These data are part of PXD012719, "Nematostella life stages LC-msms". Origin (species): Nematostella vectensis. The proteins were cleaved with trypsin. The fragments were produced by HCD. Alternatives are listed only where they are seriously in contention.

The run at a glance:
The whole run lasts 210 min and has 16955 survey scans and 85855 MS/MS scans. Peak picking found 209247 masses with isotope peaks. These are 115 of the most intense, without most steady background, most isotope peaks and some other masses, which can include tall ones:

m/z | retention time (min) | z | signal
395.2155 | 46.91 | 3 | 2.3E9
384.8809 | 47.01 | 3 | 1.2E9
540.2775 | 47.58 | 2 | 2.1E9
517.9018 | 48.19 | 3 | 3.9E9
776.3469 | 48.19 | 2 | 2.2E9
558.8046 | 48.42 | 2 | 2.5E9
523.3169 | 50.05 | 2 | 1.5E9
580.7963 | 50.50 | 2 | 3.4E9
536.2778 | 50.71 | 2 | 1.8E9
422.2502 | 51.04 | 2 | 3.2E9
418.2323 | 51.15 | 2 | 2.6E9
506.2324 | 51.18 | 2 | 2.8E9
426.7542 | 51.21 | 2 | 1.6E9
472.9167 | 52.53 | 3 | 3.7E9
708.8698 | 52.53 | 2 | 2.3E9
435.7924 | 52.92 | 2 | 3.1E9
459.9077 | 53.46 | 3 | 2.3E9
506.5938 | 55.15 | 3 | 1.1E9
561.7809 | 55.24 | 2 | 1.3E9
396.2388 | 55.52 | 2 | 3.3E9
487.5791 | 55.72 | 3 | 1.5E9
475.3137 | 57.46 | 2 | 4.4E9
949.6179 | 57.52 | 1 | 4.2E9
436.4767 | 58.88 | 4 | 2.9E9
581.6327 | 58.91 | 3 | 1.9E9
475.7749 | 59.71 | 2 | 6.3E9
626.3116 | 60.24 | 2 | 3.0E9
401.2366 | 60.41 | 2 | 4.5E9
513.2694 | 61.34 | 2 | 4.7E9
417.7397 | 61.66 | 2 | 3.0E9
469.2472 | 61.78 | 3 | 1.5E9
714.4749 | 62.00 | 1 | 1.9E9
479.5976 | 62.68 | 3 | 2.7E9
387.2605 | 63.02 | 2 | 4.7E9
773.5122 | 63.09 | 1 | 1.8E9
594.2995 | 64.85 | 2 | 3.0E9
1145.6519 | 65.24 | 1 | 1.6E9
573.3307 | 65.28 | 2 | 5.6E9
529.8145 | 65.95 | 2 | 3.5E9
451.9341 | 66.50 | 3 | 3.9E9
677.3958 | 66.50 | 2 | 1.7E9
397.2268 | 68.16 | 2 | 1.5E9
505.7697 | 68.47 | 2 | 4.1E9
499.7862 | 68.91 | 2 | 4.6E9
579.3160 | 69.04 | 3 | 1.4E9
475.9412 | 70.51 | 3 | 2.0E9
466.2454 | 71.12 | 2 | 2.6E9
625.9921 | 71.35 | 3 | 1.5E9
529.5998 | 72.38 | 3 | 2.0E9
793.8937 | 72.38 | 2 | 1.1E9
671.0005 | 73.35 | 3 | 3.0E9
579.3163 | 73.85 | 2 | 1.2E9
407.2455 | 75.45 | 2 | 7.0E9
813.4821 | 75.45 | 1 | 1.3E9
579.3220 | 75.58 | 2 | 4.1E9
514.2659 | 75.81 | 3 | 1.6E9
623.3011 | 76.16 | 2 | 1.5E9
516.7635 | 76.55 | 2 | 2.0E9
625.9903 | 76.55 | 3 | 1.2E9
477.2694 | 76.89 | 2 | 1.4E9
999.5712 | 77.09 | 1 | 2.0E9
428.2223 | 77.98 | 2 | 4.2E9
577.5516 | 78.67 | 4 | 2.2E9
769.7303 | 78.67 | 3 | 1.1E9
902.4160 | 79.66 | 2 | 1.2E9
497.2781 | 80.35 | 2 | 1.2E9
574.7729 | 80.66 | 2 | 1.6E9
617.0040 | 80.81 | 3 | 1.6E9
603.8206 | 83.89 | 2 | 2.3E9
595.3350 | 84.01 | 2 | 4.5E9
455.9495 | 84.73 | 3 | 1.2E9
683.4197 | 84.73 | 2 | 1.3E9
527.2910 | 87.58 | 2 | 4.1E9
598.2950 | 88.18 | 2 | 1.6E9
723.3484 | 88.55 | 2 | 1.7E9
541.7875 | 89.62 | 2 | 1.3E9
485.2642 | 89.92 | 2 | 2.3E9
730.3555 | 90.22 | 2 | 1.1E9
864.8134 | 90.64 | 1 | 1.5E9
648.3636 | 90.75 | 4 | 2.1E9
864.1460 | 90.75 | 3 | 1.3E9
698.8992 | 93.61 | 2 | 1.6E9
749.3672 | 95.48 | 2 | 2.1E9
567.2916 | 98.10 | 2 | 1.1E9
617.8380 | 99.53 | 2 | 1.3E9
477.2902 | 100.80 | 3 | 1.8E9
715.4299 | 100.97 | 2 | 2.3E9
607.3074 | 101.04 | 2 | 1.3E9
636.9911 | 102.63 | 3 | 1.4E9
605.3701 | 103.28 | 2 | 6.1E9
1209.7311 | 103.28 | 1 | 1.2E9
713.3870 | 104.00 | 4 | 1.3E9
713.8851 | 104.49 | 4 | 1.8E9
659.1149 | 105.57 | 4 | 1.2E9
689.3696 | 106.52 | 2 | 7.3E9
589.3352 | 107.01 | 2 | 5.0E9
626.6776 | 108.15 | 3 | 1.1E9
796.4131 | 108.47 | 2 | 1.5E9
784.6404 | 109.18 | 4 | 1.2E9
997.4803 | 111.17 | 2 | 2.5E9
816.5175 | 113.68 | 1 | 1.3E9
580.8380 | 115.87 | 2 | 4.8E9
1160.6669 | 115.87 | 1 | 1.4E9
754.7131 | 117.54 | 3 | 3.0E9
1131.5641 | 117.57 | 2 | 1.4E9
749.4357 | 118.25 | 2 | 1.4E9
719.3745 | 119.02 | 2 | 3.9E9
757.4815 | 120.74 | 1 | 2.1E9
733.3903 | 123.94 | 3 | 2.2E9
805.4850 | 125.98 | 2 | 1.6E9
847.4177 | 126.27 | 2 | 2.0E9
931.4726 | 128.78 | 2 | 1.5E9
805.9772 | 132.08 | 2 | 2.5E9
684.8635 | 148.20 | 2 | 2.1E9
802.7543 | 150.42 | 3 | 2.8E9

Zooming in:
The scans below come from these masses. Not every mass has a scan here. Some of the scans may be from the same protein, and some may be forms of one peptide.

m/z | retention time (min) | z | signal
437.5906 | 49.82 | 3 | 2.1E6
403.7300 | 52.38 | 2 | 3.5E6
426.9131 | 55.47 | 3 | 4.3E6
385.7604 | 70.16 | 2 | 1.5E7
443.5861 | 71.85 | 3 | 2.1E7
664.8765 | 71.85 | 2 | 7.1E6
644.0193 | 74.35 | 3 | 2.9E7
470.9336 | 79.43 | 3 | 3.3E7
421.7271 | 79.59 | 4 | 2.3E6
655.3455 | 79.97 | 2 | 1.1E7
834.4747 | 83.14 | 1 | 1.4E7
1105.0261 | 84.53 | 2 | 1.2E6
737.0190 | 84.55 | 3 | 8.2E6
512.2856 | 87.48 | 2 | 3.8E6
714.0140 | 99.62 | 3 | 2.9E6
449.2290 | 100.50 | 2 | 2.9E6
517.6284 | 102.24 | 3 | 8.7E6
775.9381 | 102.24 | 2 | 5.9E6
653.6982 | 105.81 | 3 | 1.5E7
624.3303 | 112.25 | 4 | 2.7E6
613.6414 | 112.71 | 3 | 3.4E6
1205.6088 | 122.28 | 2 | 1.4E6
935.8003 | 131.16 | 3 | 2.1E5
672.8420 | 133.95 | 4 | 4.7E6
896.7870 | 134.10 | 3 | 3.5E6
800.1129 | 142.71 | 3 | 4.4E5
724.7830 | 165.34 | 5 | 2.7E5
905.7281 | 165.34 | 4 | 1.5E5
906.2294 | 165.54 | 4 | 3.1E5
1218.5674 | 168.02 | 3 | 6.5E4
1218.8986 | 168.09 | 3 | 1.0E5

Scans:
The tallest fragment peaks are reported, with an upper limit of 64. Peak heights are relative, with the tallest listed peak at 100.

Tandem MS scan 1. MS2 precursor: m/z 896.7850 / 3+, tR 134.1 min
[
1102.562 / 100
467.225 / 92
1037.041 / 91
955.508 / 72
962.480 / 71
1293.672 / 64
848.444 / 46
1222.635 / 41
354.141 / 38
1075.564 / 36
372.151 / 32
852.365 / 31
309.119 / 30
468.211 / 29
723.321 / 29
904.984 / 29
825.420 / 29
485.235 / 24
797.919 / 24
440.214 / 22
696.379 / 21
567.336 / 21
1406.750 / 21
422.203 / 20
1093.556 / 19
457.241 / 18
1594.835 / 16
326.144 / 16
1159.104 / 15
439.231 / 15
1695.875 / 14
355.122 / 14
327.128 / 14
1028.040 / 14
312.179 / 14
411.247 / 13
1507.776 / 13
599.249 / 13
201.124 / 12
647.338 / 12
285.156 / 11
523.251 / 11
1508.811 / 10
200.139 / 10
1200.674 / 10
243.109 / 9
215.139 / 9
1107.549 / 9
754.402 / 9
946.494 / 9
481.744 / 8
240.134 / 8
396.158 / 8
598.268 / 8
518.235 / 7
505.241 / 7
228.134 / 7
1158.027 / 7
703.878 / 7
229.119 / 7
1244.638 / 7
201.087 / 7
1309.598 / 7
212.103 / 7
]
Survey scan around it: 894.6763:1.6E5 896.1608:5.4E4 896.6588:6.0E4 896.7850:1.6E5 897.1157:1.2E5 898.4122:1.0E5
Annotation:
m/z 200.139: internal NI-CO
m/z 201.087: b2
m/z 215.139: internal TL
m/z 228.134: internal NI
m/z 243.109: internal AGN
m/z 285.156: internal GNI
m/z 312.179: y2
m/z 354.141: b4-H2O
m/z 355.122: b4-NH3
m/z 372.151: b4
m/z 396.158: internal MYT
m/z 411.247: y3
m/z 457.241: a5
m/z 467.225: b5-H2O
m/z 468.211: b5-NH3
m/z 481.744: y8 2+
m/z 485.235: b5
m/z 567.336: y5
m/z 598.268: b6-H2O
m/z 599.249: b6-NH3
m/z 647.338: y11 2+
m/z 696.379: y6
m/z 703.878: y12 2+
m/z 754.402: y13 2+
m/z 797.919: y14 2+
m/z 825.420: y7
m/z 848.444: y15 2+
m/z 904.984: y16 2+
m/z 955.508: y17 2+
m/z 962.480: y8
m/z 1028.040: y18-H2O 2+
m/z 1037.041: y18 2+
m/z 1075.564: y9
m/z 1093.556: y19-H2O 2+
m/z 1102.562: y19 2+
m/z 1159.104: y20 2+
m/z 1222.635: y10
m/z 1244.638: y22 2+
m/z 1293.672: y11
m/z 1406.750: y12
m/z 1594.835: y14
m/z 1695.875: y15
Possible peptides:
#1 EAGNIMYTLTSTIAFLHEEGVVHR	0.99
Protein: non-specific serine/threonine protein kinase (NEMVEDRAFT_v1g135493, A7SWM6)

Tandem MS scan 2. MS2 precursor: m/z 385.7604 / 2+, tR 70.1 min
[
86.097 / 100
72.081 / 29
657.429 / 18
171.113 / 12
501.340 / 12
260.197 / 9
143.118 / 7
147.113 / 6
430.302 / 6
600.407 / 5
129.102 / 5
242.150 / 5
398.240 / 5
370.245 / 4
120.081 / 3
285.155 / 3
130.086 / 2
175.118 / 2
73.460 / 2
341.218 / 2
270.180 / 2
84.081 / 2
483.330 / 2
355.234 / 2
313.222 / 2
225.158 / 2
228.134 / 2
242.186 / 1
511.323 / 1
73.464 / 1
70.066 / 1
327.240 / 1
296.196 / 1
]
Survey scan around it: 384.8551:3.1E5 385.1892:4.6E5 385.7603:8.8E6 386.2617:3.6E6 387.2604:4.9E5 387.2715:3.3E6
Annotation:
m/z 72.081: V immonium
m/z 84.081: K-NH3 immonium
m/z 86.097: L/I immonium
m/z 129.102: y1-H2O
m/z 130.086: y1-NH3
m/z 143.118: a2
m/z 147.113: y1
m/z 171.113: b2
m/z 228.134: internal GVA
m/z 242.150: internal AGI
m/z 242.186: a3
m/z 260.197: y2
m/z 270.180: b3
m/z 285.155: internal GVAG
m/z 313.222: a4
m/z 341.218: b4
m/z 355.234: internal AGII
m/z 370.245: a5
m/z 398.240: b5
m/z 430.302: y4
m/z 483.330: a6
m/z 501.340: y5
m/z 511.323: b6
m/z 600.407: y6
m/z 657.429: y7
Possible peptides:
#1 LGVAGIIK	0.99
Protein: Allantoate amidinohydrolase (NEMVEDRAFT_v1g235970, A7SUH3)

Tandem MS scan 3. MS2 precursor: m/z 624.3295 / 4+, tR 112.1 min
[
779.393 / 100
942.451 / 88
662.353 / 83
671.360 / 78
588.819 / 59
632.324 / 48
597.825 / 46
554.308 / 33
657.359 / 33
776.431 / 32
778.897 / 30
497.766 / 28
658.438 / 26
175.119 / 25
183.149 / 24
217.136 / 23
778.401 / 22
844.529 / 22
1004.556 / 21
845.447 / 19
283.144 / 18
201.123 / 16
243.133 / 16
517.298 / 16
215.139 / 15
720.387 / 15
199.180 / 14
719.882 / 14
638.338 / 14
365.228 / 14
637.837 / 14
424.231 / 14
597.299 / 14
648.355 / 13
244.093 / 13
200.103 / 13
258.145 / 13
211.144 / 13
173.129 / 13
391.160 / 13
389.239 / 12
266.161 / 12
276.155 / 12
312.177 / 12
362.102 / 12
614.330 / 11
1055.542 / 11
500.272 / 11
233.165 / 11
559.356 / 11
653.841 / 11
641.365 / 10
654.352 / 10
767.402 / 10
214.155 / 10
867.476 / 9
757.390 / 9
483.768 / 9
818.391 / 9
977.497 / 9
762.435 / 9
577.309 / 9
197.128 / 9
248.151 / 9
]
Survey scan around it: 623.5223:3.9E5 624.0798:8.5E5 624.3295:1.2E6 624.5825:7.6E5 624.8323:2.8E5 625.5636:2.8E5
Annotation:
m/z 173.129: internal LS-CO
m/z 183.149: internal PL-CO
m/z 197.128: internal VP
m/z 201.123: internal LS
m/z 211.144: internal PL
m/z 215.139: internal LE-CO
m/z 243.133: internal LE
m/z 244.093: internal DQ
m/z 248.151: b2-H2O
m/z 258.145: y2-H2O
m/z 266.161: b2
m/z 276.155: y2
m/z 365.228: b3
m/z 389.239: y3
m/z 391.160: internal FDQ
m/z 424.231: b7 2+
m/z 497.766: b8 2+
m/z 500.272: y4-NH3
m/z 517.298: y4
m/z 554.308: b9 2+
m/z 588.819: b10-H2O 2+
m/z 597.825: b10 2+
m/z 632.324: y5
m/z 662.353: b11-H2O 2+
m/z 671.360: b11 2+
m/z 719.882: b12 2+
m/z 720.387: b12 2+ isotope
m/z 776.431: b13 2+
m/z 779.393: y6
m/z 942.451: y7
m/z 977.497: b8-NH3
m/z 1055.542: y8
Possible peptides:
#1 HKVPFTHFLSFPLYFDQLEK selected as M+1	0.99
Protein: K Homology domain-containing protein (NEMVEDRAFT_v1g142990, A7T2D7)

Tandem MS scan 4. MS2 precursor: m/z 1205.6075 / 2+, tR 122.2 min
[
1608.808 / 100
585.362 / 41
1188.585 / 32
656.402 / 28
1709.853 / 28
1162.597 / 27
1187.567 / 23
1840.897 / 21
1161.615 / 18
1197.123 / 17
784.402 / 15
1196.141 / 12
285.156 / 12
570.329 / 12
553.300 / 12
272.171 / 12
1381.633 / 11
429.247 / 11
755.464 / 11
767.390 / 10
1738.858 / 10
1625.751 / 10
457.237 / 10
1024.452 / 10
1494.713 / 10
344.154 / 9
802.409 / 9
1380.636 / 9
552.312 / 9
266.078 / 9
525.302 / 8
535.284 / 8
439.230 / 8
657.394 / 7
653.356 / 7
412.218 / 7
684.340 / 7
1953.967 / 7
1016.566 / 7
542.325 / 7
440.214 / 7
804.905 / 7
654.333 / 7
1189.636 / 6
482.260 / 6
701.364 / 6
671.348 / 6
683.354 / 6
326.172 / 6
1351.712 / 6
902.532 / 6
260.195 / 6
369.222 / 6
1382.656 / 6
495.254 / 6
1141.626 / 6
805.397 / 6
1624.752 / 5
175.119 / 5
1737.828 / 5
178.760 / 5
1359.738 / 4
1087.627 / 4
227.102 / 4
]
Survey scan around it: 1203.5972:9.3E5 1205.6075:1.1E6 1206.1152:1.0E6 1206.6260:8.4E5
Annotation:
m/z 227.102: internal PE
m/z 260.195: y2
m/z 285.156: internal NGL
m/z 326.172: internal PEV
m/z 344.154: b4
m/z 429.247: a5
m/z 439.230: b5-H2O
m/z 440.214: b5-NH3
m/z 457.237: b5
m/z 542.325: a6
m/z 552.312: b6-H2O
m/z 553.300: b6-NH3
m/z 570.329: b6
m/z 585.362: y5
m/z 656.402: y6
m/z 683.354: b7-H2O
m/z 684.340: b7-NH3
m/z 701.364: b7
m/z 755.464: y7
m/z 784.402: b8-H2O
m/z 802.409: b8
m/z 804.905: y14 2+
m/z 902.532: y8
m/z 1016.566: y9
m/z 1087.627: y10
m/z 1351.712: y12
m/z 1494.713: y13-NH3
m/z 1608.808: y14
m/z 1709.853: y15
m/z 1737.828: b16-NH3
m/z 1840.897: y16
m/z 1953.967: y17
Possible peptides:
#1 ATNGLLMTPC[Carbamidomethyl]YTANFVAPEVLK	0.99
Protein: non-specific serine/threonine protein kinase (NEMVEDRAFT_v1g135493, A7SWM6)

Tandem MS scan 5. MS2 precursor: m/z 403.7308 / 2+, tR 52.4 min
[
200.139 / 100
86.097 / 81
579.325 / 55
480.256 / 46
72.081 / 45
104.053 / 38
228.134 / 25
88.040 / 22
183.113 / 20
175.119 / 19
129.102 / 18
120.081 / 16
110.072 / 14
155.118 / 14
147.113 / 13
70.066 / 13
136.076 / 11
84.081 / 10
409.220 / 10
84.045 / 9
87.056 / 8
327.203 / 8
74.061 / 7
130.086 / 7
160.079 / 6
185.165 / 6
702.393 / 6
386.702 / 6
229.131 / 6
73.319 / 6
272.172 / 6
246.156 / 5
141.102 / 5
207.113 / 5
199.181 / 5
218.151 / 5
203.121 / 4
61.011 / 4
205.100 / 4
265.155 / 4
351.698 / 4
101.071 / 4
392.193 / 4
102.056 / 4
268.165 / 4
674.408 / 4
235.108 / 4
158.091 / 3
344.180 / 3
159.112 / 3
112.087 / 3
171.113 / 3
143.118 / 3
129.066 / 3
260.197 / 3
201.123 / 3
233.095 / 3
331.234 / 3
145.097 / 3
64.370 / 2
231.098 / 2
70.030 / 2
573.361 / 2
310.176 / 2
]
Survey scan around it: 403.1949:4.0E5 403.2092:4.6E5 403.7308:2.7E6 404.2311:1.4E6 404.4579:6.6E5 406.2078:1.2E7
Annotation: no assignments
Possible peptides: no reliable match

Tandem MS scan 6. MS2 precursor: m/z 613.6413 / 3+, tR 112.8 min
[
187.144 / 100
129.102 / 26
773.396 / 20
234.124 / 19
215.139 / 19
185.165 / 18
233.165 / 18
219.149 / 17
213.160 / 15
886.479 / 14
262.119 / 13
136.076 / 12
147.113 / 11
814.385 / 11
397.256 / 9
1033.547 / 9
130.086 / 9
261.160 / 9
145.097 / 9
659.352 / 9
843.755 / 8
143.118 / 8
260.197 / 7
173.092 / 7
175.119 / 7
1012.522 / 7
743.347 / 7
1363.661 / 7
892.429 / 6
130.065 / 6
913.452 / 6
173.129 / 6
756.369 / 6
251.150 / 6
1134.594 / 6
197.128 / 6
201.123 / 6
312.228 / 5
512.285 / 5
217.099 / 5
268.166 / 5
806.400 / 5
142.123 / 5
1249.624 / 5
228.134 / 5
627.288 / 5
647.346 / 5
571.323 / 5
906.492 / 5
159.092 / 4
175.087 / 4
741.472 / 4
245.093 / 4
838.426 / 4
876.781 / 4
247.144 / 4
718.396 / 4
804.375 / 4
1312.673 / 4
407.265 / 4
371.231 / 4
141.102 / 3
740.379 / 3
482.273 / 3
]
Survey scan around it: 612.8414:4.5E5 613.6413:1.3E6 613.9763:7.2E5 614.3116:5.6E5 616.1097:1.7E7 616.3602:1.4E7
Annotation:
m/z 129.102: y1-H2O
m/z 130.086: y1-NH3
m/z 147.113: y1
m/z 187.144: a2
m/z 197.128: b2-H2O
m/z 215.139: b2
m/z 228.134: internal LN
m/z 233.165: internal FL-CO
m/z 234.124: internal NF-CO
m/z 251.150: internal HL
m/z 260.197: y2
m/z 261.160: internal FL
m/z 262.119: internal NF
m/z 397.256: y3
m/z 512.285: y4
m/z 659.352: y5
m/z 756.369: y6-NH3
m/z 773.396: y6
m/z 804.375: y13-NH3 2+
m/z 886.479: y7
m/z 1033.547: y8
m/z 1134.594: y9
m/z 1249.624: y10
m/z 1363.661: y11
Possible peptides:
#1 TLNFNDTFLNFDHLK	0.99
Protein: RNA helicase aquarius (NEMVEDRAFT_v1g172247, A7SMW5)

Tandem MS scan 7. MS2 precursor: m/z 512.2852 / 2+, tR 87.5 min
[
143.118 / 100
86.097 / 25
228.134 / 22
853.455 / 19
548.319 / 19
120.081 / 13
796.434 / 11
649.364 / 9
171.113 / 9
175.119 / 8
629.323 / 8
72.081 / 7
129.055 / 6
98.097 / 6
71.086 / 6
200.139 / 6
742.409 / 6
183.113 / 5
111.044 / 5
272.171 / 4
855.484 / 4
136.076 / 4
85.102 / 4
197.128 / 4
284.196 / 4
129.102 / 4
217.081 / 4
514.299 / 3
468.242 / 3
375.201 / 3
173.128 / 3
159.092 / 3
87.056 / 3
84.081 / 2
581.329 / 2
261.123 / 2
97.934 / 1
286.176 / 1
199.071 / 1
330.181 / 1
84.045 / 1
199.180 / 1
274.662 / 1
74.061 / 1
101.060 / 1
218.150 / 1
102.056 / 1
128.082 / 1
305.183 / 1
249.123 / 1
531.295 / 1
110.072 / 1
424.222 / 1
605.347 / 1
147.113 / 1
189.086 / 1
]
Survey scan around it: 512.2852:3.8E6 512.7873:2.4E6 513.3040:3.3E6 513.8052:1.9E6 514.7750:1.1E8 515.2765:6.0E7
Annotation:
m/z 74.061: T immonium
m/z 86.097: L/I immonium
m/z 87.056: N immonium
m/z 120.081: F immonium
m/z 136.076: Y immonium
m/z 175.119: y1
m/z 200.139: a2
m/z 228.134: b2
m/z 272.171: y2
m/z 274.662: y4 2+
m/z 375.201: b3
m/z 531.295: y4-NH3
m/z 548.319: y4
m/z 649.364: y5
m/z 796.434: y6
Possible peptides:
#1 LNFTLYPR	0.98
Protein: Cadherin domain-containing protein (NEMVEDRAFT_v1g127187, A7SQA0)

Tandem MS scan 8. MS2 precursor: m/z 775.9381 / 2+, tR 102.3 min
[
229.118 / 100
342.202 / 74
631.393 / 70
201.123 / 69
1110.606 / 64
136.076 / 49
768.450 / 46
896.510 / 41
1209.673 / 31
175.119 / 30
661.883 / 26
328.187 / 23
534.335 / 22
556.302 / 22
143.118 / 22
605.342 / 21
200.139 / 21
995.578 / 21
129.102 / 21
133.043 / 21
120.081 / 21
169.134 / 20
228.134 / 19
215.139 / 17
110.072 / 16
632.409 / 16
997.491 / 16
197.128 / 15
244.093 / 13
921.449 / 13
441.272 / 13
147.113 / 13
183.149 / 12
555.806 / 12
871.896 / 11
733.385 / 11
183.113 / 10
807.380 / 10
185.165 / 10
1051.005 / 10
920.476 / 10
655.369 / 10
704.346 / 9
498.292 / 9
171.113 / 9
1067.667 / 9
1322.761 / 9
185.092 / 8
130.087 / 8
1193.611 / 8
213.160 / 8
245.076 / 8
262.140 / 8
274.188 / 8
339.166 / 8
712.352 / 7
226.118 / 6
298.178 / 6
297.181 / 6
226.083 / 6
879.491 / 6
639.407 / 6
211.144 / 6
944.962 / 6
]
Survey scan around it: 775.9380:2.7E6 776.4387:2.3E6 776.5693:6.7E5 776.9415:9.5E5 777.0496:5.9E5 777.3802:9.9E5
Annotation:
m/z 110.072: H immonium
m/z 120.081: F immonium
m/z 175.119: y1
m/z 185.165: internal LV-CO
m/z 200.139: internal VQ-CO
m/z 201.123: a2
m/z 213.160: internal LV
m/z 228.134: internal VQ
m/z 229.118: b2
m/z 274.188: y2
m/z 328.187: internal LVD
m/z 342.202: b3
m/z 441.272: b4
m/z 498.292: y8 2+
m/z 534.335: y4
m/z 555.806: y9 2+
m/z 556.302: b5
m/z 605.342: y10 2+
m/z 631.393: y5
m/z 655.369: b6
m/z 661.883: y11 2+
m/z 768.450: y6
m/z 879.491: y7-NH3
m/z 896.510: y7
m/z 920.476: b8
m/z 995.578: y8
m/z 1110.606: y9
m/z 1209.673: y10
m/z 1322.761: y11
Possible peptides:
#1 DILVDVQHPFIVR	0.99
Protein: non-specific serine/threonine protein kinase (NEMVEDRAFT_v1g135493, A7SWM6)

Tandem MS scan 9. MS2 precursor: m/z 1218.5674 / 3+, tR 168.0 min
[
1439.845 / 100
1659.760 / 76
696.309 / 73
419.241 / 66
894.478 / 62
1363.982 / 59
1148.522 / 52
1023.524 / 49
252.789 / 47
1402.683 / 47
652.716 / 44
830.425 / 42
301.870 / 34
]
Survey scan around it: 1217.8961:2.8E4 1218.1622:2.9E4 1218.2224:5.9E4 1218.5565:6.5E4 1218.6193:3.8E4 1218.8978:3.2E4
Annotation:
m/z 419.241: y3
m/z 894.478: y7
m/z 1023.524: y8
m/z 1148.522: b9
m/z 1402.683: y11
m/z 1659.760: y14
Possible peptides:
#1 VWLDTNQYQQDMAATVQGAEDTYETFNILMR selected as M+2	0.55
#2 anything else	0.45
Protein: RNA helicase aquarius (NEMVEDRAFT_v1g172247, A7SMW5), if the peptide is right

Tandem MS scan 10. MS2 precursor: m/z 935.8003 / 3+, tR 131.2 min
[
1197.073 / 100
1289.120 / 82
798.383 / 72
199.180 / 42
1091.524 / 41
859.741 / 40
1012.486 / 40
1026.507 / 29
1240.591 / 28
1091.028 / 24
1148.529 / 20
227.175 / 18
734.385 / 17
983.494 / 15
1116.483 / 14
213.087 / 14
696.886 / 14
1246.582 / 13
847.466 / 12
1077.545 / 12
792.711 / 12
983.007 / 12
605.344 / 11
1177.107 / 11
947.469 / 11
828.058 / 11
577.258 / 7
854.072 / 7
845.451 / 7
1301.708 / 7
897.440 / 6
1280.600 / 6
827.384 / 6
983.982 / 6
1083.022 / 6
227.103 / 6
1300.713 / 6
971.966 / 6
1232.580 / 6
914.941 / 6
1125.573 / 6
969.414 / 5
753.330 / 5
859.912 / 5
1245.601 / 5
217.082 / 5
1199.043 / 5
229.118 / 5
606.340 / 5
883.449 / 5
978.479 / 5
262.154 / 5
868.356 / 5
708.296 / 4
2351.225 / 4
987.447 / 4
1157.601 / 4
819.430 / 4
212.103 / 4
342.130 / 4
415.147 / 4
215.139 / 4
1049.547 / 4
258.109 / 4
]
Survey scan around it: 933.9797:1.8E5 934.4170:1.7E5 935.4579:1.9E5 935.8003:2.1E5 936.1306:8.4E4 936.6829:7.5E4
Annotation:
m/z 199.180: a2
m/z 213.087: internal PD
m/z 217.082: internal ES
m/z 227.175: b2
m/z 258.109: internal QE
m/z 262.154: y2
m/z 342.130: internal PDE
m/z 605.344: y5
m/z 696.886: y11 2+
m/z 734.385: y6
m/z 847.466: y7
m/z 859.741: y22 3+
m/z 883.449: y14 2+
m/z 897.440: y23 3+
m/z 947.469: y15 2+
m/z 983.007: y16 2+
m/z 1026.507: y17 2+
m/z 1091.028: y18 2+
m/z 1091.524: b19-NH3 2+
m/z 1148.529: y19 2+
m/z 1197.073: y20 2+
m/z 1240.591: y21 2+
m/z 1280.600: y22-NH3 2+
m/z 1289.120: y22 2+
Possible peptides:
#1 LLPSPDESAQEEDREFLLEMLVSR selected as M+2	0.99
Protein: RNA helicase aquarius (NEMVEDRAFT_v1g172247, A7SMW5)

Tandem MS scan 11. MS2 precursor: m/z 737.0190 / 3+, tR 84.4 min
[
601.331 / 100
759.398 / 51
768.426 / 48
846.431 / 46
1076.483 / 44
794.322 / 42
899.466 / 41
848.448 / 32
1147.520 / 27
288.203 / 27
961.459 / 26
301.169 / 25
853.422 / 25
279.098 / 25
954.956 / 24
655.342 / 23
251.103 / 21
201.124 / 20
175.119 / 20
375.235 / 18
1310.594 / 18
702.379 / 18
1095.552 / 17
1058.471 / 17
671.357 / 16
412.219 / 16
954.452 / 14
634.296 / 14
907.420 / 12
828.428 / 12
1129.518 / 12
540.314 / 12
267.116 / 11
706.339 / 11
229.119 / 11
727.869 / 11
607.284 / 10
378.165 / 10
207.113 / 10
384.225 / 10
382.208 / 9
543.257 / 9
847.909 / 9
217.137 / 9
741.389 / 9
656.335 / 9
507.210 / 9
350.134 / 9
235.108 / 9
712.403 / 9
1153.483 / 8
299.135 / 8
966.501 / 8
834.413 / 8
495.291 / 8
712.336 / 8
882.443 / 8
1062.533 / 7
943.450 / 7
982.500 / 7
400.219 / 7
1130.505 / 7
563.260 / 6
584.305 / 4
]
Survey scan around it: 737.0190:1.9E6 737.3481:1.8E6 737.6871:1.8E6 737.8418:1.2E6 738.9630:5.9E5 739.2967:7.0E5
Annotation:
m/z 175.119: y1
m/z 201.124: a2
m/z 207.113: internal YA-CO
m/z 229.119: b2
m/z 235.108: internal YA
m/z 288.203: y2
m/z 299.135: internal PSN
m/z 301.169: y5 2+
m/z 350.134: internal YAD
m/z 375.235: y3
m/z 412.219: internal PSNI
m/z 543.257: internal PSNIM
m/z 584.305: y5-NH3
m/z 601.331: y5
m/z 655.342: b6
m/z 702.379: y6
m/z 741.389: y7-H2O
m/z 759.398: y7
m/z 768.426: b7
m/z 828.428: y8-H2O
m/z 846.431: y8
m/z 882.443: b8-NH3
m/z 899.466: b8
m/z 943.450: y9-H2O
m/z 961.459: y9
m/z 1058.471: y10-H2O
m/z 1062.533: b9
m/z 1076.483: y10
m/z 1129.518: y11-H2O
m/z 1130.505: y11-NH3
m/z 1147.520: y11
m/z 1310.594: y12
Possible peptides:
#1 DLKPSNIMYADDSGTPESLR	0.99
Protein: non-specific serine/threonine protein kinase (NEMVEDRAFT_v1g135493, A7SWM6)

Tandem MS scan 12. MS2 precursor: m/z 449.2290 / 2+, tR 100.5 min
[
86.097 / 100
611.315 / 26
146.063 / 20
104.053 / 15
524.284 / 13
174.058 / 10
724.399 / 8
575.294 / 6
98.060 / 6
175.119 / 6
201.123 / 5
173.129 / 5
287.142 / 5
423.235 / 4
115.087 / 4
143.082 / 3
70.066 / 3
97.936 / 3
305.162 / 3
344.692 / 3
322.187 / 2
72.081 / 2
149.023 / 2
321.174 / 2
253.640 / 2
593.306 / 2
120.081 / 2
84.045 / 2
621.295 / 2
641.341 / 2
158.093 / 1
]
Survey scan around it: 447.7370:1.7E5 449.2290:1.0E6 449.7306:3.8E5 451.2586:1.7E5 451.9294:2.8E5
Annotation:
m/z 86.097: L/I immonium
m/z 104.053: M immonium
m/z 120.081: F immonium
m/z 146.063: a1
m/z 158.093: y1-NH3
m/z 173.129: internal LS-CO
m/z 174.058: b1
m/z 175.119: y1
m/z 201.123: internal LS
m/z 253.640: y4-H2O 2+
m/z 287.142: b2
m/z 305.162: y2-NH3
m/z 322.187: y2
m/z 423.235: y3
m/z 524.284: y4
m/z 593.306: y5-H2O
m/z 611.315: y5
m/z 724.399: y6
Possible peptides:
#1 [Acetyl]-MLSTTFR	0.99
Protein: Allantoate amidinohydrolase (NEMVEDRAFT_v1g235970, A7SUH3)

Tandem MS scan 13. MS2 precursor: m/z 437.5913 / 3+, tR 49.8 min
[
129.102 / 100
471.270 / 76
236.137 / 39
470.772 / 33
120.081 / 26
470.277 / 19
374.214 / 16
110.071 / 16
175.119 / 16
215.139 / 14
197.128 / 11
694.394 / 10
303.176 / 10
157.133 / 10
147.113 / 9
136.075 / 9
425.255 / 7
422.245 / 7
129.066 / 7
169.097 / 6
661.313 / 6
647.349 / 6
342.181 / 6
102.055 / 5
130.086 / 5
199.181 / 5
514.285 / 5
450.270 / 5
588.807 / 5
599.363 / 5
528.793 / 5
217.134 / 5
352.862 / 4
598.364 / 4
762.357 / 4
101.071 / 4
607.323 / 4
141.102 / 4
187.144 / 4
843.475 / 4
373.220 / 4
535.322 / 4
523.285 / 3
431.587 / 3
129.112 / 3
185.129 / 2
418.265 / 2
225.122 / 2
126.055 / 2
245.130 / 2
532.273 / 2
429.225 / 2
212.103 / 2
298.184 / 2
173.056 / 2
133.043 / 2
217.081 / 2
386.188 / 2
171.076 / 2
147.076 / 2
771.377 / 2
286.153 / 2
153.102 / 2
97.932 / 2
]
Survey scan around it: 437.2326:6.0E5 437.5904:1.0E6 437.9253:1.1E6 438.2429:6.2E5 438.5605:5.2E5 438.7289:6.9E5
Annotation:
m/z 101.071: internal AG-CO
m/z 102.055: a1
m/z 120.081: F immonium
m/z 129.066: internal AG
m/z 129.112: R immonium
m/z 141.102: internal PA-CO
m/z 169.097: internal PA
m/z 175.119: y1
m/z 215.139: a2
m/z 217.134: internal PF-CO
m/z 225.122: b2-H2O
m/z 236.137: y5 2+
m/z 245.130: internal PF
m/z 286.153: y3-NH3
m/z 303.176: y3
m/z 342.181: internal PPF
m/z 374.214: y4
m/z 422.245: y8 2+
m/z 431.587: precursor-H2O 3+
m/z 450.270: b4-H2O
m/z 470.277: internal KPPF
m/z 470.772: y9 2+
m/z 471.270: y5
m/z 599.363: y6
m/z 694.394: b6-H2O
m/z 843.475: y8
Possible peptides:
#1 EIKPPFKPAAGR	0.99
Protein: non-specific serine/threonine protein kinase (NEMVEDRAFT_v1g135493, A7SWM6)

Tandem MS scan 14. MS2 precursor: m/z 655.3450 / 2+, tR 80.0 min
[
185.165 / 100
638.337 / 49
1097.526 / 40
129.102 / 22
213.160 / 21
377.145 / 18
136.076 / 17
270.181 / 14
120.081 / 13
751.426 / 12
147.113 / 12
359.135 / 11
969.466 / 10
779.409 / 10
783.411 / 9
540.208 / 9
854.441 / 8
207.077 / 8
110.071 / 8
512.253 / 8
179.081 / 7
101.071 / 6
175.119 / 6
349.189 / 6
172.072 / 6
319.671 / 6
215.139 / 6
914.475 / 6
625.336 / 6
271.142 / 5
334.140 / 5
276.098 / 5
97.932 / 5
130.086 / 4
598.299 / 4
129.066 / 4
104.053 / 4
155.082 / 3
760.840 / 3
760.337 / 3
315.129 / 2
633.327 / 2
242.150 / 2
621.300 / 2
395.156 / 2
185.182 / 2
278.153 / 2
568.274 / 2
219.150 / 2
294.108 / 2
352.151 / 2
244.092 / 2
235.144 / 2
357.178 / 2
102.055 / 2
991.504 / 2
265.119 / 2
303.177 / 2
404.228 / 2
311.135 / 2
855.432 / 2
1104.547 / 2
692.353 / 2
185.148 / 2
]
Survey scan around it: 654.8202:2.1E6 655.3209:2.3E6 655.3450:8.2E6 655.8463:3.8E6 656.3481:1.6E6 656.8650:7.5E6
Annotation:
m/z 101.071: internal GA-CO
m/z 104.053: M immonium
m/z 129.066: internal GA
m/z 129.102: y1-H2O
m/z 130.086: y1-NH3
m/z 136.076: Y immonium
m/z 147.113: y1
m/z 185.165: a2
m/z 213.160: b2
m/z 215.139: internal TL
m/z 242.150: internal IGA
m/z 244.092: internal GAD
m/z 270.181: b3
m/z 278.153: y2
m/z 315.129: internal GADA
m/z 349.189: y3
m/z 357.178: internal IGAD
m/z 512.253: y4
m/z 625.336: y5
m/z 783.411: y7
m/z 854.441: y8
m/z 969.466: y9
m/z 1097.526: y11
Possible peptides:
#1 VIGADAGTLYAMK	0.99
Protein: non-specific serine/threonine protein kinase (NEMVEDRAFT_v1g135493, A7SWM6)

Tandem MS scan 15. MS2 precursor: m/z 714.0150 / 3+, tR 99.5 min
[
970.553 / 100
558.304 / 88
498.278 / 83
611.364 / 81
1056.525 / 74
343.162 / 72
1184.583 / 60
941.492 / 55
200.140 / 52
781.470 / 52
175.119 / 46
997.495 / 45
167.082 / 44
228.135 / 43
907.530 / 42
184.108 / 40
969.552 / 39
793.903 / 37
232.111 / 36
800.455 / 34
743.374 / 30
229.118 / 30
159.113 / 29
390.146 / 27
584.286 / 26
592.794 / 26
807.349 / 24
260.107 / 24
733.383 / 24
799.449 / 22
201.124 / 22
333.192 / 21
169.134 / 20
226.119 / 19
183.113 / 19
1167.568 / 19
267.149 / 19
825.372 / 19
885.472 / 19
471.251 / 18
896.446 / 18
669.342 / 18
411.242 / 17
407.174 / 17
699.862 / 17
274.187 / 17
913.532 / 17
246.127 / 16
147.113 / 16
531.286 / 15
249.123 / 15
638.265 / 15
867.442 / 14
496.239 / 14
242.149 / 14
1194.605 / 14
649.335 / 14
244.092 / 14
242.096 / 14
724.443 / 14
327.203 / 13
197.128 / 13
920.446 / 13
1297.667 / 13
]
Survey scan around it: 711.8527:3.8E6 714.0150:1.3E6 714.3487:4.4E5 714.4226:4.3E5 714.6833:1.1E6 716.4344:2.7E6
Annotation:
m/z 175.119: y1
m/z 183.113: internal IS-H2O
m/z 201.124: internal IS
m/z 232.111: a2
m/z 242.096: b2-H2O
m/z 242.149: internal IQ
m/z 244.092: internal QD
m/z 249.123: internal FT
m/z 260.107: b2
m/z 274.187: y2
m/z 390.146: b3-NH3
m/z 407.174: b3
m/z 411.242: y3
m/z 471.251: y8 2+
m/z 498.278: y4
m/z 584.286: y10-NH3 2+
m/z 592.794: y10 2+
m/z 611.364: y5
m/z 638.265: b5-NH3
m/z 649.335: y11 2+
m/z 699.862: y12 2+
m/z 724.443: y6
m/z 743.374: y13 2+
m/z 781.470: y7
m/z 793.903: y14 2+
m/z 825.372: b7-H2O
m/z 867.442: y15 2+
m/z 941.492: y8
m/z 997.495: y17-H2O 2+
m/z 1056.525: y9
m/z 1167.568: y10-NH3
m/z 1184.583: y10
m/z 1297.667: y11
Possible peptides:
#1 QMFFTSTIQDC[Carbamidomethyl]GIISHVR	0.99
Protein: Allantoate amidinohydrolase (NEMVEDRAFT_v1g235970, A7SUH3)

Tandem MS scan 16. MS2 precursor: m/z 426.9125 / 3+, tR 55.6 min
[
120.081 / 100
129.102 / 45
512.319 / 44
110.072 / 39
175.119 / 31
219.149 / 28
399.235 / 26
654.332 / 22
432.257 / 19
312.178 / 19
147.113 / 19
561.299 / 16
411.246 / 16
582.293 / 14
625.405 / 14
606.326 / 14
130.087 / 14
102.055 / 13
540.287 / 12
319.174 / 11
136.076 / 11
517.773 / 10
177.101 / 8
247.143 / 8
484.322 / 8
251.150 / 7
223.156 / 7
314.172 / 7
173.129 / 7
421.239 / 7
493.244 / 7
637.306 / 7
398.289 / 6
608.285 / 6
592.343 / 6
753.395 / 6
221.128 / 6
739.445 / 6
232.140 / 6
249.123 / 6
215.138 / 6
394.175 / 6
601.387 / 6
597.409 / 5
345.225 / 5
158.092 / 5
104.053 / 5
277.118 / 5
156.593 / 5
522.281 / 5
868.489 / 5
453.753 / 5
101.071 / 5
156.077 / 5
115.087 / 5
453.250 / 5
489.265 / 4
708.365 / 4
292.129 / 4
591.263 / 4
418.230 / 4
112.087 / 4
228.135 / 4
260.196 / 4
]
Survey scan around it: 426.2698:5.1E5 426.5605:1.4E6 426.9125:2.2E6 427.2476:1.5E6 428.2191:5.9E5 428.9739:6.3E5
Annotation:
m/z 102.055: E immonium
m/z 110.072: H immonium
m/z 112.087: R-NH3 immonium
m/z 156.593: y2 2+
m/z 158.092: y1-NH3
m/z 175.119: y1
m/z 312.178: y2
m/z 399.235: b3
m/z 411.246: y3
m/z 421.239: precursor-NH3 3+
m/z 484.322: a4
m/z 512.319: b4
m/z 522.281: y4-H2O
m/z 540.287: y4
m/z 597.409: a5
m/z 625.405: b5
m/z 637.306: y5-NH3
m/z 654.332: y5
m/z 739.445: b6
m/z 868.489: b7
Possible peptides:
#1 RLELLNEVHR	0.99
Protein: RNA helicase aquarius (NEMVEDRAFT_v1g172247, A7SMW5)
Probable co-eluting peptide: SGFELSGR, 2+, precursor 426.71. Ions: y2 232.140, b3 292.129, y3 319.174, y4 432.257, y5 561.299, y6 708.365

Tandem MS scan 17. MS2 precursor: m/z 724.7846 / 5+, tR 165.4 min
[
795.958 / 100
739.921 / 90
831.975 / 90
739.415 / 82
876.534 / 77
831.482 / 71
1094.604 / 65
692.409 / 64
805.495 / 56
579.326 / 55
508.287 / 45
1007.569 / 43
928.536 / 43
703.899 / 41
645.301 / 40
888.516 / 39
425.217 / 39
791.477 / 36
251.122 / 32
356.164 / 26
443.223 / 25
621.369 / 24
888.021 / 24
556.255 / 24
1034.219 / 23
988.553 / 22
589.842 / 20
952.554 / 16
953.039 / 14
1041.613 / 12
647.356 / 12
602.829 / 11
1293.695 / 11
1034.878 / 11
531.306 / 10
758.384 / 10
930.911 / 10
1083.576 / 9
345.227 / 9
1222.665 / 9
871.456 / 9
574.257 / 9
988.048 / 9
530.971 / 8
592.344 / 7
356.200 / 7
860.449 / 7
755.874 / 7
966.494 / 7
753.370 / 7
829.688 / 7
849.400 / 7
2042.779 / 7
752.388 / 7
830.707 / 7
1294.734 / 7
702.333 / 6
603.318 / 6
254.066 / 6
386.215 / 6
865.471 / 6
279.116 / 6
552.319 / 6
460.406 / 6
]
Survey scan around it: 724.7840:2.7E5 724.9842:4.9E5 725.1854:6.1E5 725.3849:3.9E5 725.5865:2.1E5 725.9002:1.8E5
Annotation:
m/z 356.164: b3-H2O
m/z 530.971: y14 3+
m/z 531.306: y14 3+ isotope
m/z 552.319: internal KFYL
m/z 589.842: y10 2+
m/z 592.344: y16 3+
m/z 621.369: y5
m/z 647.356: y11 2+
m/z 703.899: y12 2+
m/z 739.415: y13 2+
m/z 739.921: y13 2+ isotope
m/z 791.477: y7
m/z 795.958: y14 2+
m/z 831.482: y15 2+
m/z 888.021: y16 2+
m/z 888.516: y16 2+ isotope
m/z 928.536: y8
m/z 952.554: y17 2+
m/z 988.048: y18 2+
m/z 1041.613: y9
m/z 1293.695: y11
Possible peptides:
#1 EIMFTEEDVKFYLAELALALDHLHGLGIIYR	0.90
Protein: non-specific serine/threonine protein kinase (NEMVEDRAFT_v1g135493, A7SWM6)

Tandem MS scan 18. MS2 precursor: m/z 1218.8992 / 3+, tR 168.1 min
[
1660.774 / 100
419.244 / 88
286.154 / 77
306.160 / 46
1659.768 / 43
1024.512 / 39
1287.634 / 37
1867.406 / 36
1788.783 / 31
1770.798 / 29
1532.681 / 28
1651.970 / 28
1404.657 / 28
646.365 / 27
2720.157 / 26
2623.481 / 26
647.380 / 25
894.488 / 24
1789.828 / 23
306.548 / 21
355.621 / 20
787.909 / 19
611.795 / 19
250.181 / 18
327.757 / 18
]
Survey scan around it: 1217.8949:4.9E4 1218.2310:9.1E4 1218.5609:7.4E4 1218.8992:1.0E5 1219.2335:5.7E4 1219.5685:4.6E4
Annotation:
m/z 286.154: b2
m/z 306.160: y2
m/z 419.244: y3
m/z 646.365: y5
m/z 894.488: y7
m/z 1287.634: y10
m/z 1659.768: y14
m/z 1660.774: y14 isotope
m/z 1770.798: y15-NH3
Possible peptides:
#1 VWLDTNQYQQDMAATVQGAEDTYETFNILMR selected as M+3	0.55
#2 anything else	0.45
Protein: RNA helicase aquarius (NEMVEDRAFT_v1g172247, A7SMW5), if the peptide is right

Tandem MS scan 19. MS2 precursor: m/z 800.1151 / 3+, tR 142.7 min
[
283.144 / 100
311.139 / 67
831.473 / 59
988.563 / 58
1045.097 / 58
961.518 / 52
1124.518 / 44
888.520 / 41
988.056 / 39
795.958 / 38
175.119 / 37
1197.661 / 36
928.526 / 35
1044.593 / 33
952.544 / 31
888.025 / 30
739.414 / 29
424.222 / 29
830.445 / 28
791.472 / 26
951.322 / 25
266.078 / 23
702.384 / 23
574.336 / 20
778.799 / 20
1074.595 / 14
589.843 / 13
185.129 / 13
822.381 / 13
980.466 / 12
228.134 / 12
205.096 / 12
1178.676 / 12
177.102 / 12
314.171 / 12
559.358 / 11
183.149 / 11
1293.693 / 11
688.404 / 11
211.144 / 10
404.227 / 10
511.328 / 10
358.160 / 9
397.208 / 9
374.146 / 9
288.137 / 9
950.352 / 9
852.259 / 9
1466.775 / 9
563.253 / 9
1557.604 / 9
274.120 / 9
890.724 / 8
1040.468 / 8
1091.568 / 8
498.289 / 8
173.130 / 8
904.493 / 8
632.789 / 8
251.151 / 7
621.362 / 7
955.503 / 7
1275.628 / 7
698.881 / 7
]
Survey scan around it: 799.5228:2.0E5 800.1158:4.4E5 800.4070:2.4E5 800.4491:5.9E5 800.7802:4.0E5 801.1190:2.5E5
Compared with scan 17, this peptide measures about 1221.56 Da lighter. Recurring here: that scan's y10 2+, y11, y13 2+, y14 2+, y15 2+, y16 2+, y17 2+ and y18 2+.
Annotation:
m/z 175.119: y1
m/z 185.129: internal LA
m/z 228.134: internal GLG
m/z 251.151: internal HL
m/z 283.144: a2
m/z 311.139: b2
m/z 314.171: internal LAE
m/z 424.222: b3
m/z 589.843: y10 2+
m/z 621.362: y5
m/z 739.414: y13 2+
m/z 791.472: y7
m/z 795.958: y14 2+
m/z 831.473: y15 2+
m/z 888.025: y16 2+
m/z 888.520: y16 2+ isotope
m/z 928.526: y8
m/z 952.544: y17 2+
m/z 988.056: y18 2+
m/z 988.563: y18 2+ isotope
m/z 1044.593: y19 2+
m/z 1045.097: y19 2+ isotope
m/z 1178.676: y10
m/z 1293.693: y11
Possible peptides:
#1 FYLAELALALDHLHGLGIIYR	0.99
Protein: non-specific serine/threonine protein kinase (NEMVEDRAFT_v1g135493, A7SWM6)

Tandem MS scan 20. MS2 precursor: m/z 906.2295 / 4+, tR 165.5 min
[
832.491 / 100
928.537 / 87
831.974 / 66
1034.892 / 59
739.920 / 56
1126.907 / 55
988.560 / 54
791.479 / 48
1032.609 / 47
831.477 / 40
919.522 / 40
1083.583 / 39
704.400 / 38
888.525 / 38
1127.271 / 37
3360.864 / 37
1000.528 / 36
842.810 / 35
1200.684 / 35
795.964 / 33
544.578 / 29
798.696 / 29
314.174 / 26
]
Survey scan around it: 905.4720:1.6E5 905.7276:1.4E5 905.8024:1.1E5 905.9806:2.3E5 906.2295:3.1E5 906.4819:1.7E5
Annotation:
m/z 314.174: internal LAE
m/z 791.479: y7
m/z 795.964: y14 2+
m/z 831.477: y15 2+
m/z 831.974: y15 2+ isotope
m/z 842.810: y22 3+
m/z 928.537: y8
m/z 1000.528: b26 3+
Possible peptides:
#1 EIMFTEEDVKFYLAELALALDHLHGLGIIYR selected as M+2	0.60
#2 anything else	0.40
Protein: non-specific serine/threonine protein kinase (NEMVEDRAFT_v1g135493, A7SWM6), if the peptide is right

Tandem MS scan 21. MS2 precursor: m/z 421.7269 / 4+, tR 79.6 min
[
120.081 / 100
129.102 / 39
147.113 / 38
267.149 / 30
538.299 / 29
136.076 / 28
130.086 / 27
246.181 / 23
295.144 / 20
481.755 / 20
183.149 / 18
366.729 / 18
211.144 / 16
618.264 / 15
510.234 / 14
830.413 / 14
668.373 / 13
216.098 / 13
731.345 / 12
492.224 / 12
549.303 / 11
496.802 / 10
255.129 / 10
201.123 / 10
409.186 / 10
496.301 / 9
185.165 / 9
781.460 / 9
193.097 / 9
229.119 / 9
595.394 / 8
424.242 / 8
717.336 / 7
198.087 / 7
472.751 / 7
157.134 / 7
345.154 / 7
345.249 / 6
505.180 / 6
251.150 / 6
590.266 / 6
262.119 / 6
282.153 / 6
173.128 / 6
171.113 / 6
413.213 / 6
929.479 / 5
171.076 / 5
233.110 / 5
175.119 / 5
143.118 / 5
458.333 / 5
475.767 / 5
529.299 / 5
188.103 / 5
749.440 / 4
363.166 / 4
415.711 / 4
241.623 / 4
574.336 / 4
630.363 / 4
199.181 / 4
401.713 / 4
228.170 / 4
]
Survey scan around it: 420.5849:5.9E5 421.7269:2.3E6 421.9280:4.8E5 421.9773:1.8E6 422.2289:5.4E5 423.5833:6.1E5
Annotation:
m/z 120.081: F immonium
m/z 129.102: y1-H2O
m/z 130.086: y1-NH3
m/z 147.113: y1
m/z 173.128: y3 2+
m/z 188.103: internal NT-CO
m/z 198.087: internal NT-H2O
m/z 201.123: internal TV
m/z 216.098: internal NT
m/z 228.170: y2-H2O
m/z 229.119: internal LD
m/z 246.181: y2
m/z 251.150: internal HL
m/z 262.119: internal FN
m/z 267.149: a2
m/z 295.144: b2
m/z 345.154: internal FNT-H2O
m/z 345.249: y3
m/z 363.166: internal FNT
m/z 366.729: y6 2+
m/z 409.186: b3
m/z 424.242: y7 2+
m/z 458.333: y4
m/z 472.751: y8-H2O 2+
m/z 481.755: y8 2+
m/z 492.224: b4-H2O
m/z 505.180: internal DDHH
m/z 510.234: b4
m/z 538.299: y9 2+
m/z 595.394: y5
Possible peptides:
#1 FFNTVLDDHHLVVK	0.99
Protein: RNA helicase aquarius (NEMVEDRAFT_v1g172247, A7SMW5)

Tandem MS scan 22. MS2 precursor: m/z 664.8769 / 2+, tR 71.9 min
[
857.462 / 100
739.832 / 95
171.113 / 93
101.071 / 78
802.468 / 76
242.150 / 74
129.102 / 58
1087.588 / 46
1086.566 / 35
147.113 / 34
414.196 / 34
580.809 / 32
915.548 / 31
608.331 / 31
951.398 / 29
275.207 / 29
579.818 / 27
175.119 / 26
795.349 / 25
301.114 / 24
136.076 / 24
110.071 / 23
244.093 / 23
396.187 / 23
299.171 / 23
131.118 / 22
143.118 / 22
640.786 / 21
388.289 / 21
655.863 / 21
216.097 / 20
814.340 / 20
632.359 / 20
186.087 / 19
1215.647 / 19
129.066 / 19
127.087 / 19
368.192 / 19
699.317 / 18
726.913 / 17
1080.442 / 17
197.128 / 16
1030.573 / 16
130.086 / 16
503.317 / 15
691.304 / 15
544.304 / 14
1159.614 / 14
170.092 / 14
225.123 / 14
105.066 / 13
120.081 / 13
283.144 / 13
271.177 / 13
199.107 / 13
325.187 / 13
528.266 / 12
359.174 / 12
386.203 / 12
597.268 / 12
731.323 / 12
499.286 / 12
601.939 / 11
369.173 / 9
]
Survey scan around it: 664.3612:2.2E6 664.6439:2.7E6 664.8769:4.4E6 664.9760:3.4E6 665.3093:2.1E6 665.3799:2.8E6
Annotation:
m/z 101.071: internal GA-CO
m/z 129.066: internal GA
m/z 129.102: y1-H2O
m/z 130.086: y1-NH3
m/z 143.118: a2
m/z 147.113: y1
m/z 171.113: b2
m/z 186.087: internal GAG
m/z 242.150: b3
m/z 244.093: internal AGD
m/z 271.177: a4
m/z 275.207: y2
m/z 299.171: b4
m/z 301.114: internal GAGD
m/z 386.203: a5
m/z 388.289: y3
m/z 396.187: b5-H2O
m/z 414.196: b5
m/z 503.317: y4
m/z 544.304: y10 2+
m/z 579.818: y11 2+
m/z 608.331: y12 2+
m/z 632.359: y5
m/z 655.863: precursor-H2O 2+
m/z 802.468: y7
m/z 915.548: y8
m/z 1030.573: y9
m/z 1087.588: y10
m/z 1215.647: y12
Possible peptides:
#1 LGAGDLGIEDIKK	0.99
Protein: non-specific serine/threonine protein kinase (NEMVEDRAFT_v1g135493, A7SWM6)

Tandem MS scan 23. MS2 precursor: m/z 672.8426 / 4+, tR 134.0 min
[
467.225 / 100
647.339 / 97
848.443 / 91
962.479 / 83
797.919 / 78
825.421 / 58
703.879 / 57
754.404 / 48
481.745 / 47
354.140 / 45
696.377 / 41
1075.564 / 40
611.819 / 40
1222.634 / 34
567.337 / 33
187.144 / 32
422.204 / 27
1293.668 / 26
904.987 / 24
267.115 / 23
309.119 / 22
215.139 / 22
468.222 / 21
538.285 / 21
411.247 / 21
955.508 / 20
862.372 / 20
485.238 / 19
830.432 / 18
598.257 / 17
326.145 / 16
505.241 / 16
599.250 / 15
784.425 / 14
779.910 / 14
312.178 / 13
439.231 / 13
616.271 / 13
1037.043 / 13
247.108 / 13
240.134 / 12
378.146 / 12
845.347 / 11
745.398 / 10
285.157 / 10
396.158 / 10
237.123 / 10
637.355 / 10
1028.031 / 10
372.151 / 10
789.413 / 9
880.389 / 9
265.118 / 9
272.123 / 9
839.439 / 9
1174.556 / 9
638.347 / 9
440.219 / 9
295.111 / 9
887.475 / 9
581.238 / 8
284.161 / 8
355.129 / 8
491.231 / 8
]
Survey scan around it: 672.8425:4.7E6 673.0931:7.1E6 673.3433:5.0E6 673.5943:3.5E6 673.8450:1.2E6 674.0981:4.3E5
The same neutral mass as scan 1, in a different charge state and at about the same time. Recurring here: scan 1's y11 2+, y12 2+, y13 2+, y14 2+, y15 2+, y16 2+, y17 2+ and y18 2+.
Annotation:
m/z 187.144: internal TL-CO
m/z 215.139: internal TL
m/z 237.123: internal YT-CO
m/z 247.108: internal YT-H2O
m/z 265.118: internal YT
m/z 267.115: internal MY-CO
m/z 285.157: internal GNI
m/z 295.111: internal MY
m/z 312.178: y2
m/z 354.140: b4-H2O
m/z 355.129: b4-NH3
m/z 372.151: b4
m/z 378.146: internal MYT-H2O
m/z 396.158: internal MYT
m/z 411.247: y3
m/z 467.225: b5-H2O
m/z 481.745: y8 2+
m/z 485.238: b5
m/z 538.285: y9 2+
m/z 567.337: y5
m/z 599.250: b6-NH3
m/z 611.819: y10 2+
m/z 616.271: b6
m/z 647.339: y11 2+
m/z 696.377: y6
m/z 703.879: y12 2+
m/z 745.398: y13-H2O 2+
m/z 754.404: y13 2+
m/z 789.413: y14-NH3 2+
m/z 797.919: y14 2+
m/z 825.421: y7
m/z 839.439: y15-H2O 2+
m/z 848.443: y15 2+
m/z 862.372: b8-H2O
m/z 880.389: b8
m/z 904.987: y16 2+
m/z 955.508: y17 2+
m/z 962.479: y8
m/z 1028.031: y18-H2O 2+
m/z 1037.043: y18 2+
m/z 1075.564: y9
m/z 1222.634: y10
m/z 1293.668: y11
Possible peptides:
#1 EAGNIMYTLTSTIAFLHEEGVVHR	0.99
Protein: non-specific serine/threonine protein kinase (NEMVEDRAFT_v1g135493, A7SWM6)

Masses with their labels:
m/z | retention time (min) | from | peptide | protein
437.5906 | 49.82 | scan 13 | EIKPPFKPAAGR | non-specific serine/threonine protein kinase (A7SWM6)
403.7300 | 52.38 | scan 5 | unknown | -
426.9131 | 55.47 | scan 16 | RLELLNEVHR | RNA helicase aquarius (A7SMW5)
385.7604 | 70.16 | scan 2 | LGVAGIIK | Allantoate amidinohydrolase (A7SUH3)
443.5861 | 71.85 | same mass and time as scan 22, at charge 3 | LGAGDLGIEDIKK | non-specific serine/threonine protein kinase (A7SWM6)
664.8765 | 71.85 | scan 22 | LGAGDLGIEDIKK | non-specific serine/threonine protein kinase (A7SWM6)
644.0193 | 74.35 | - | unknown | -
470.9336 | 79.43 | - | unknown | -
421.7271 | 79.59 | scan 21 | FFNTVLDDHHLVVK | RNA helicase aquarius (A7SMW5)
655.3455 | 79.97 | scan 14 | VIGADAGTLYAMK | non-specific serine/threonine protein kinase (A7SWM6)
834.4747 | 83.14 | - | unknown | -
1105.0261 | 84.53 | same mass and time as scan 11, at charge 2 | DLKPSNIMYADDSGTPESLR | non-specific serine/threonine protein kinase (A7SWM6)
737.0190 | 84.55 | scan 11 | DLKPSNIMYADDSGTPESLR | non-specific serine/threonine protein kinase (A7SWM6)
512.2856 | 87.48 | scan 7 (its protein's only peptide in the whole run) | LNFTLYPR | Cadherin domain-containing protein (A7SQA0) (rests on one peptide)
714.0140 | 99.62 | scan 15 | QMFFTSTIQDC[Carbamidomethyl]GIISHVR | Allantoate amidinohydrolase (A7SUH3)
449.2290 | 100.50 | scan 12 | [Acetyl]-MLSTTFR | Allantoate amidinohydrolase (A7SUH3)
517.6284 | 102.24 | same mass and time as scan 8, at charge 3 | DILVDVQHPFIVR | non-specific serine/threonine protein kinase (A7SWM6)
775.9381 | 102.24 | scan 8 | DILVDVQHPFIVR | non-specific serine/threonine protein kinase (A7SWM6)
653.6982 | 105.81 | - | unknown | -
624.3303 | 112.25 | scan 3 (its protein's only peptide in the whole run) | HKVPFTHFLSFPLYFDQLEK selected as M+1 | K Homology domain-containing protein (A7T2D7) (rests on one peptide)
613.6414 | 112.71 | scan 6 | TLNFNDTFLNFDHLK | RNA helicase aquarius (A7SMW5)
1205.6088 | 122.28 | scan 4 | ATNGLLMTPC[Carbamidomethyl]YTANFVAPEVLK | non-specific serine/threonine protein kinase (A7SWM6)
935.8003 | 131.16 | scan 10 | LLPSPDESAQEEDREFLLEMLVSR selected as M+2 | RNA helicase aquarius (A7SMW5)
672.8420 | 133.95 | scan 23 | EAGNIMYTLTSTIAFLHEEGVVHR | non-specific serine/threonine protein kinase (A7SWM6)
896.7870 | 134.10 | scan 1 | EAGNIMYTLTSTIAFLHEEGVVHR | non-specific serine/threonine protein kinase (A7SWM6)
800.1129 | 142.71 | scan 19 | FYLAELALALDHLHGLGIIYR | non-specific serine/threonine protein kinase (A7SWM6)
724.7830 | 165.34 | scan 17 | EIMFTEEDVKFYLAELALALDHLHGLGIIYR | non-specific serine/threonine protein kinase (A7SWM6)
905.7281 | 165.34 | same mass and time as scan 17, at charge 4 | EIMFTEEDVKFYLAELALALDHLHGLGIIYR | non-specific serine/threonine protein kinase (A7SWM6)
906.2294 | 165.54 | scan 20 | EIMFTEEDVKFYLAELALALDHLHGLGIIYR selected as M+2 (uncertain) | non-specific serine/threonine protein kinase (A7SWM6), if the peptide is right
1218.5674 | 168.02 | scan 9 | VWLDTNQYQQDMAATVQGAEDTYETFNILMR selected as M+2 (uncertain) | RNA helicase aquarius (A7SMW5), if the peptide is right
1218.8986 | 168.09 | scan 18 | VWLDTNQYQQDMAATVQGAEDTYETFNILMR selected as M+3 (uncertain) | RNA helicase aquarius (A7SMW5), if the peptide is right

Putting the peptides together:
- Scans 1, 4, 8, 11, 13, 14, 17, 19, 22 and 23: 9 peptides of non-specific serine/threonine protein kinase (NEMVEDRAFT_v1g135493, A7SWM6). These scans cover residues 29-41, 61-73, 103-133, 251-263, 279-290, 449-492 and 504-525 of its 589 residues. Scan 20 may belong here too.
- Scans 2, 12 and 15: 3 peptides of Allantoate amidinohydrolase (NEMVEDRAFT_v1g235970, A7SUH3). These scans cover residues 1-7, 90-97 and 352-369 of its 403 residues.
- Scans 6, 10, 16 and 21: 4 peptides of RNA helicase aquarius (NEMVEDRAFT_v1g172247, A7SMW5). These scans cover residues 246-259, 363-386, 687-701 and 874-883 of its 1406 residues. Scans 9 and 18 may belong here too.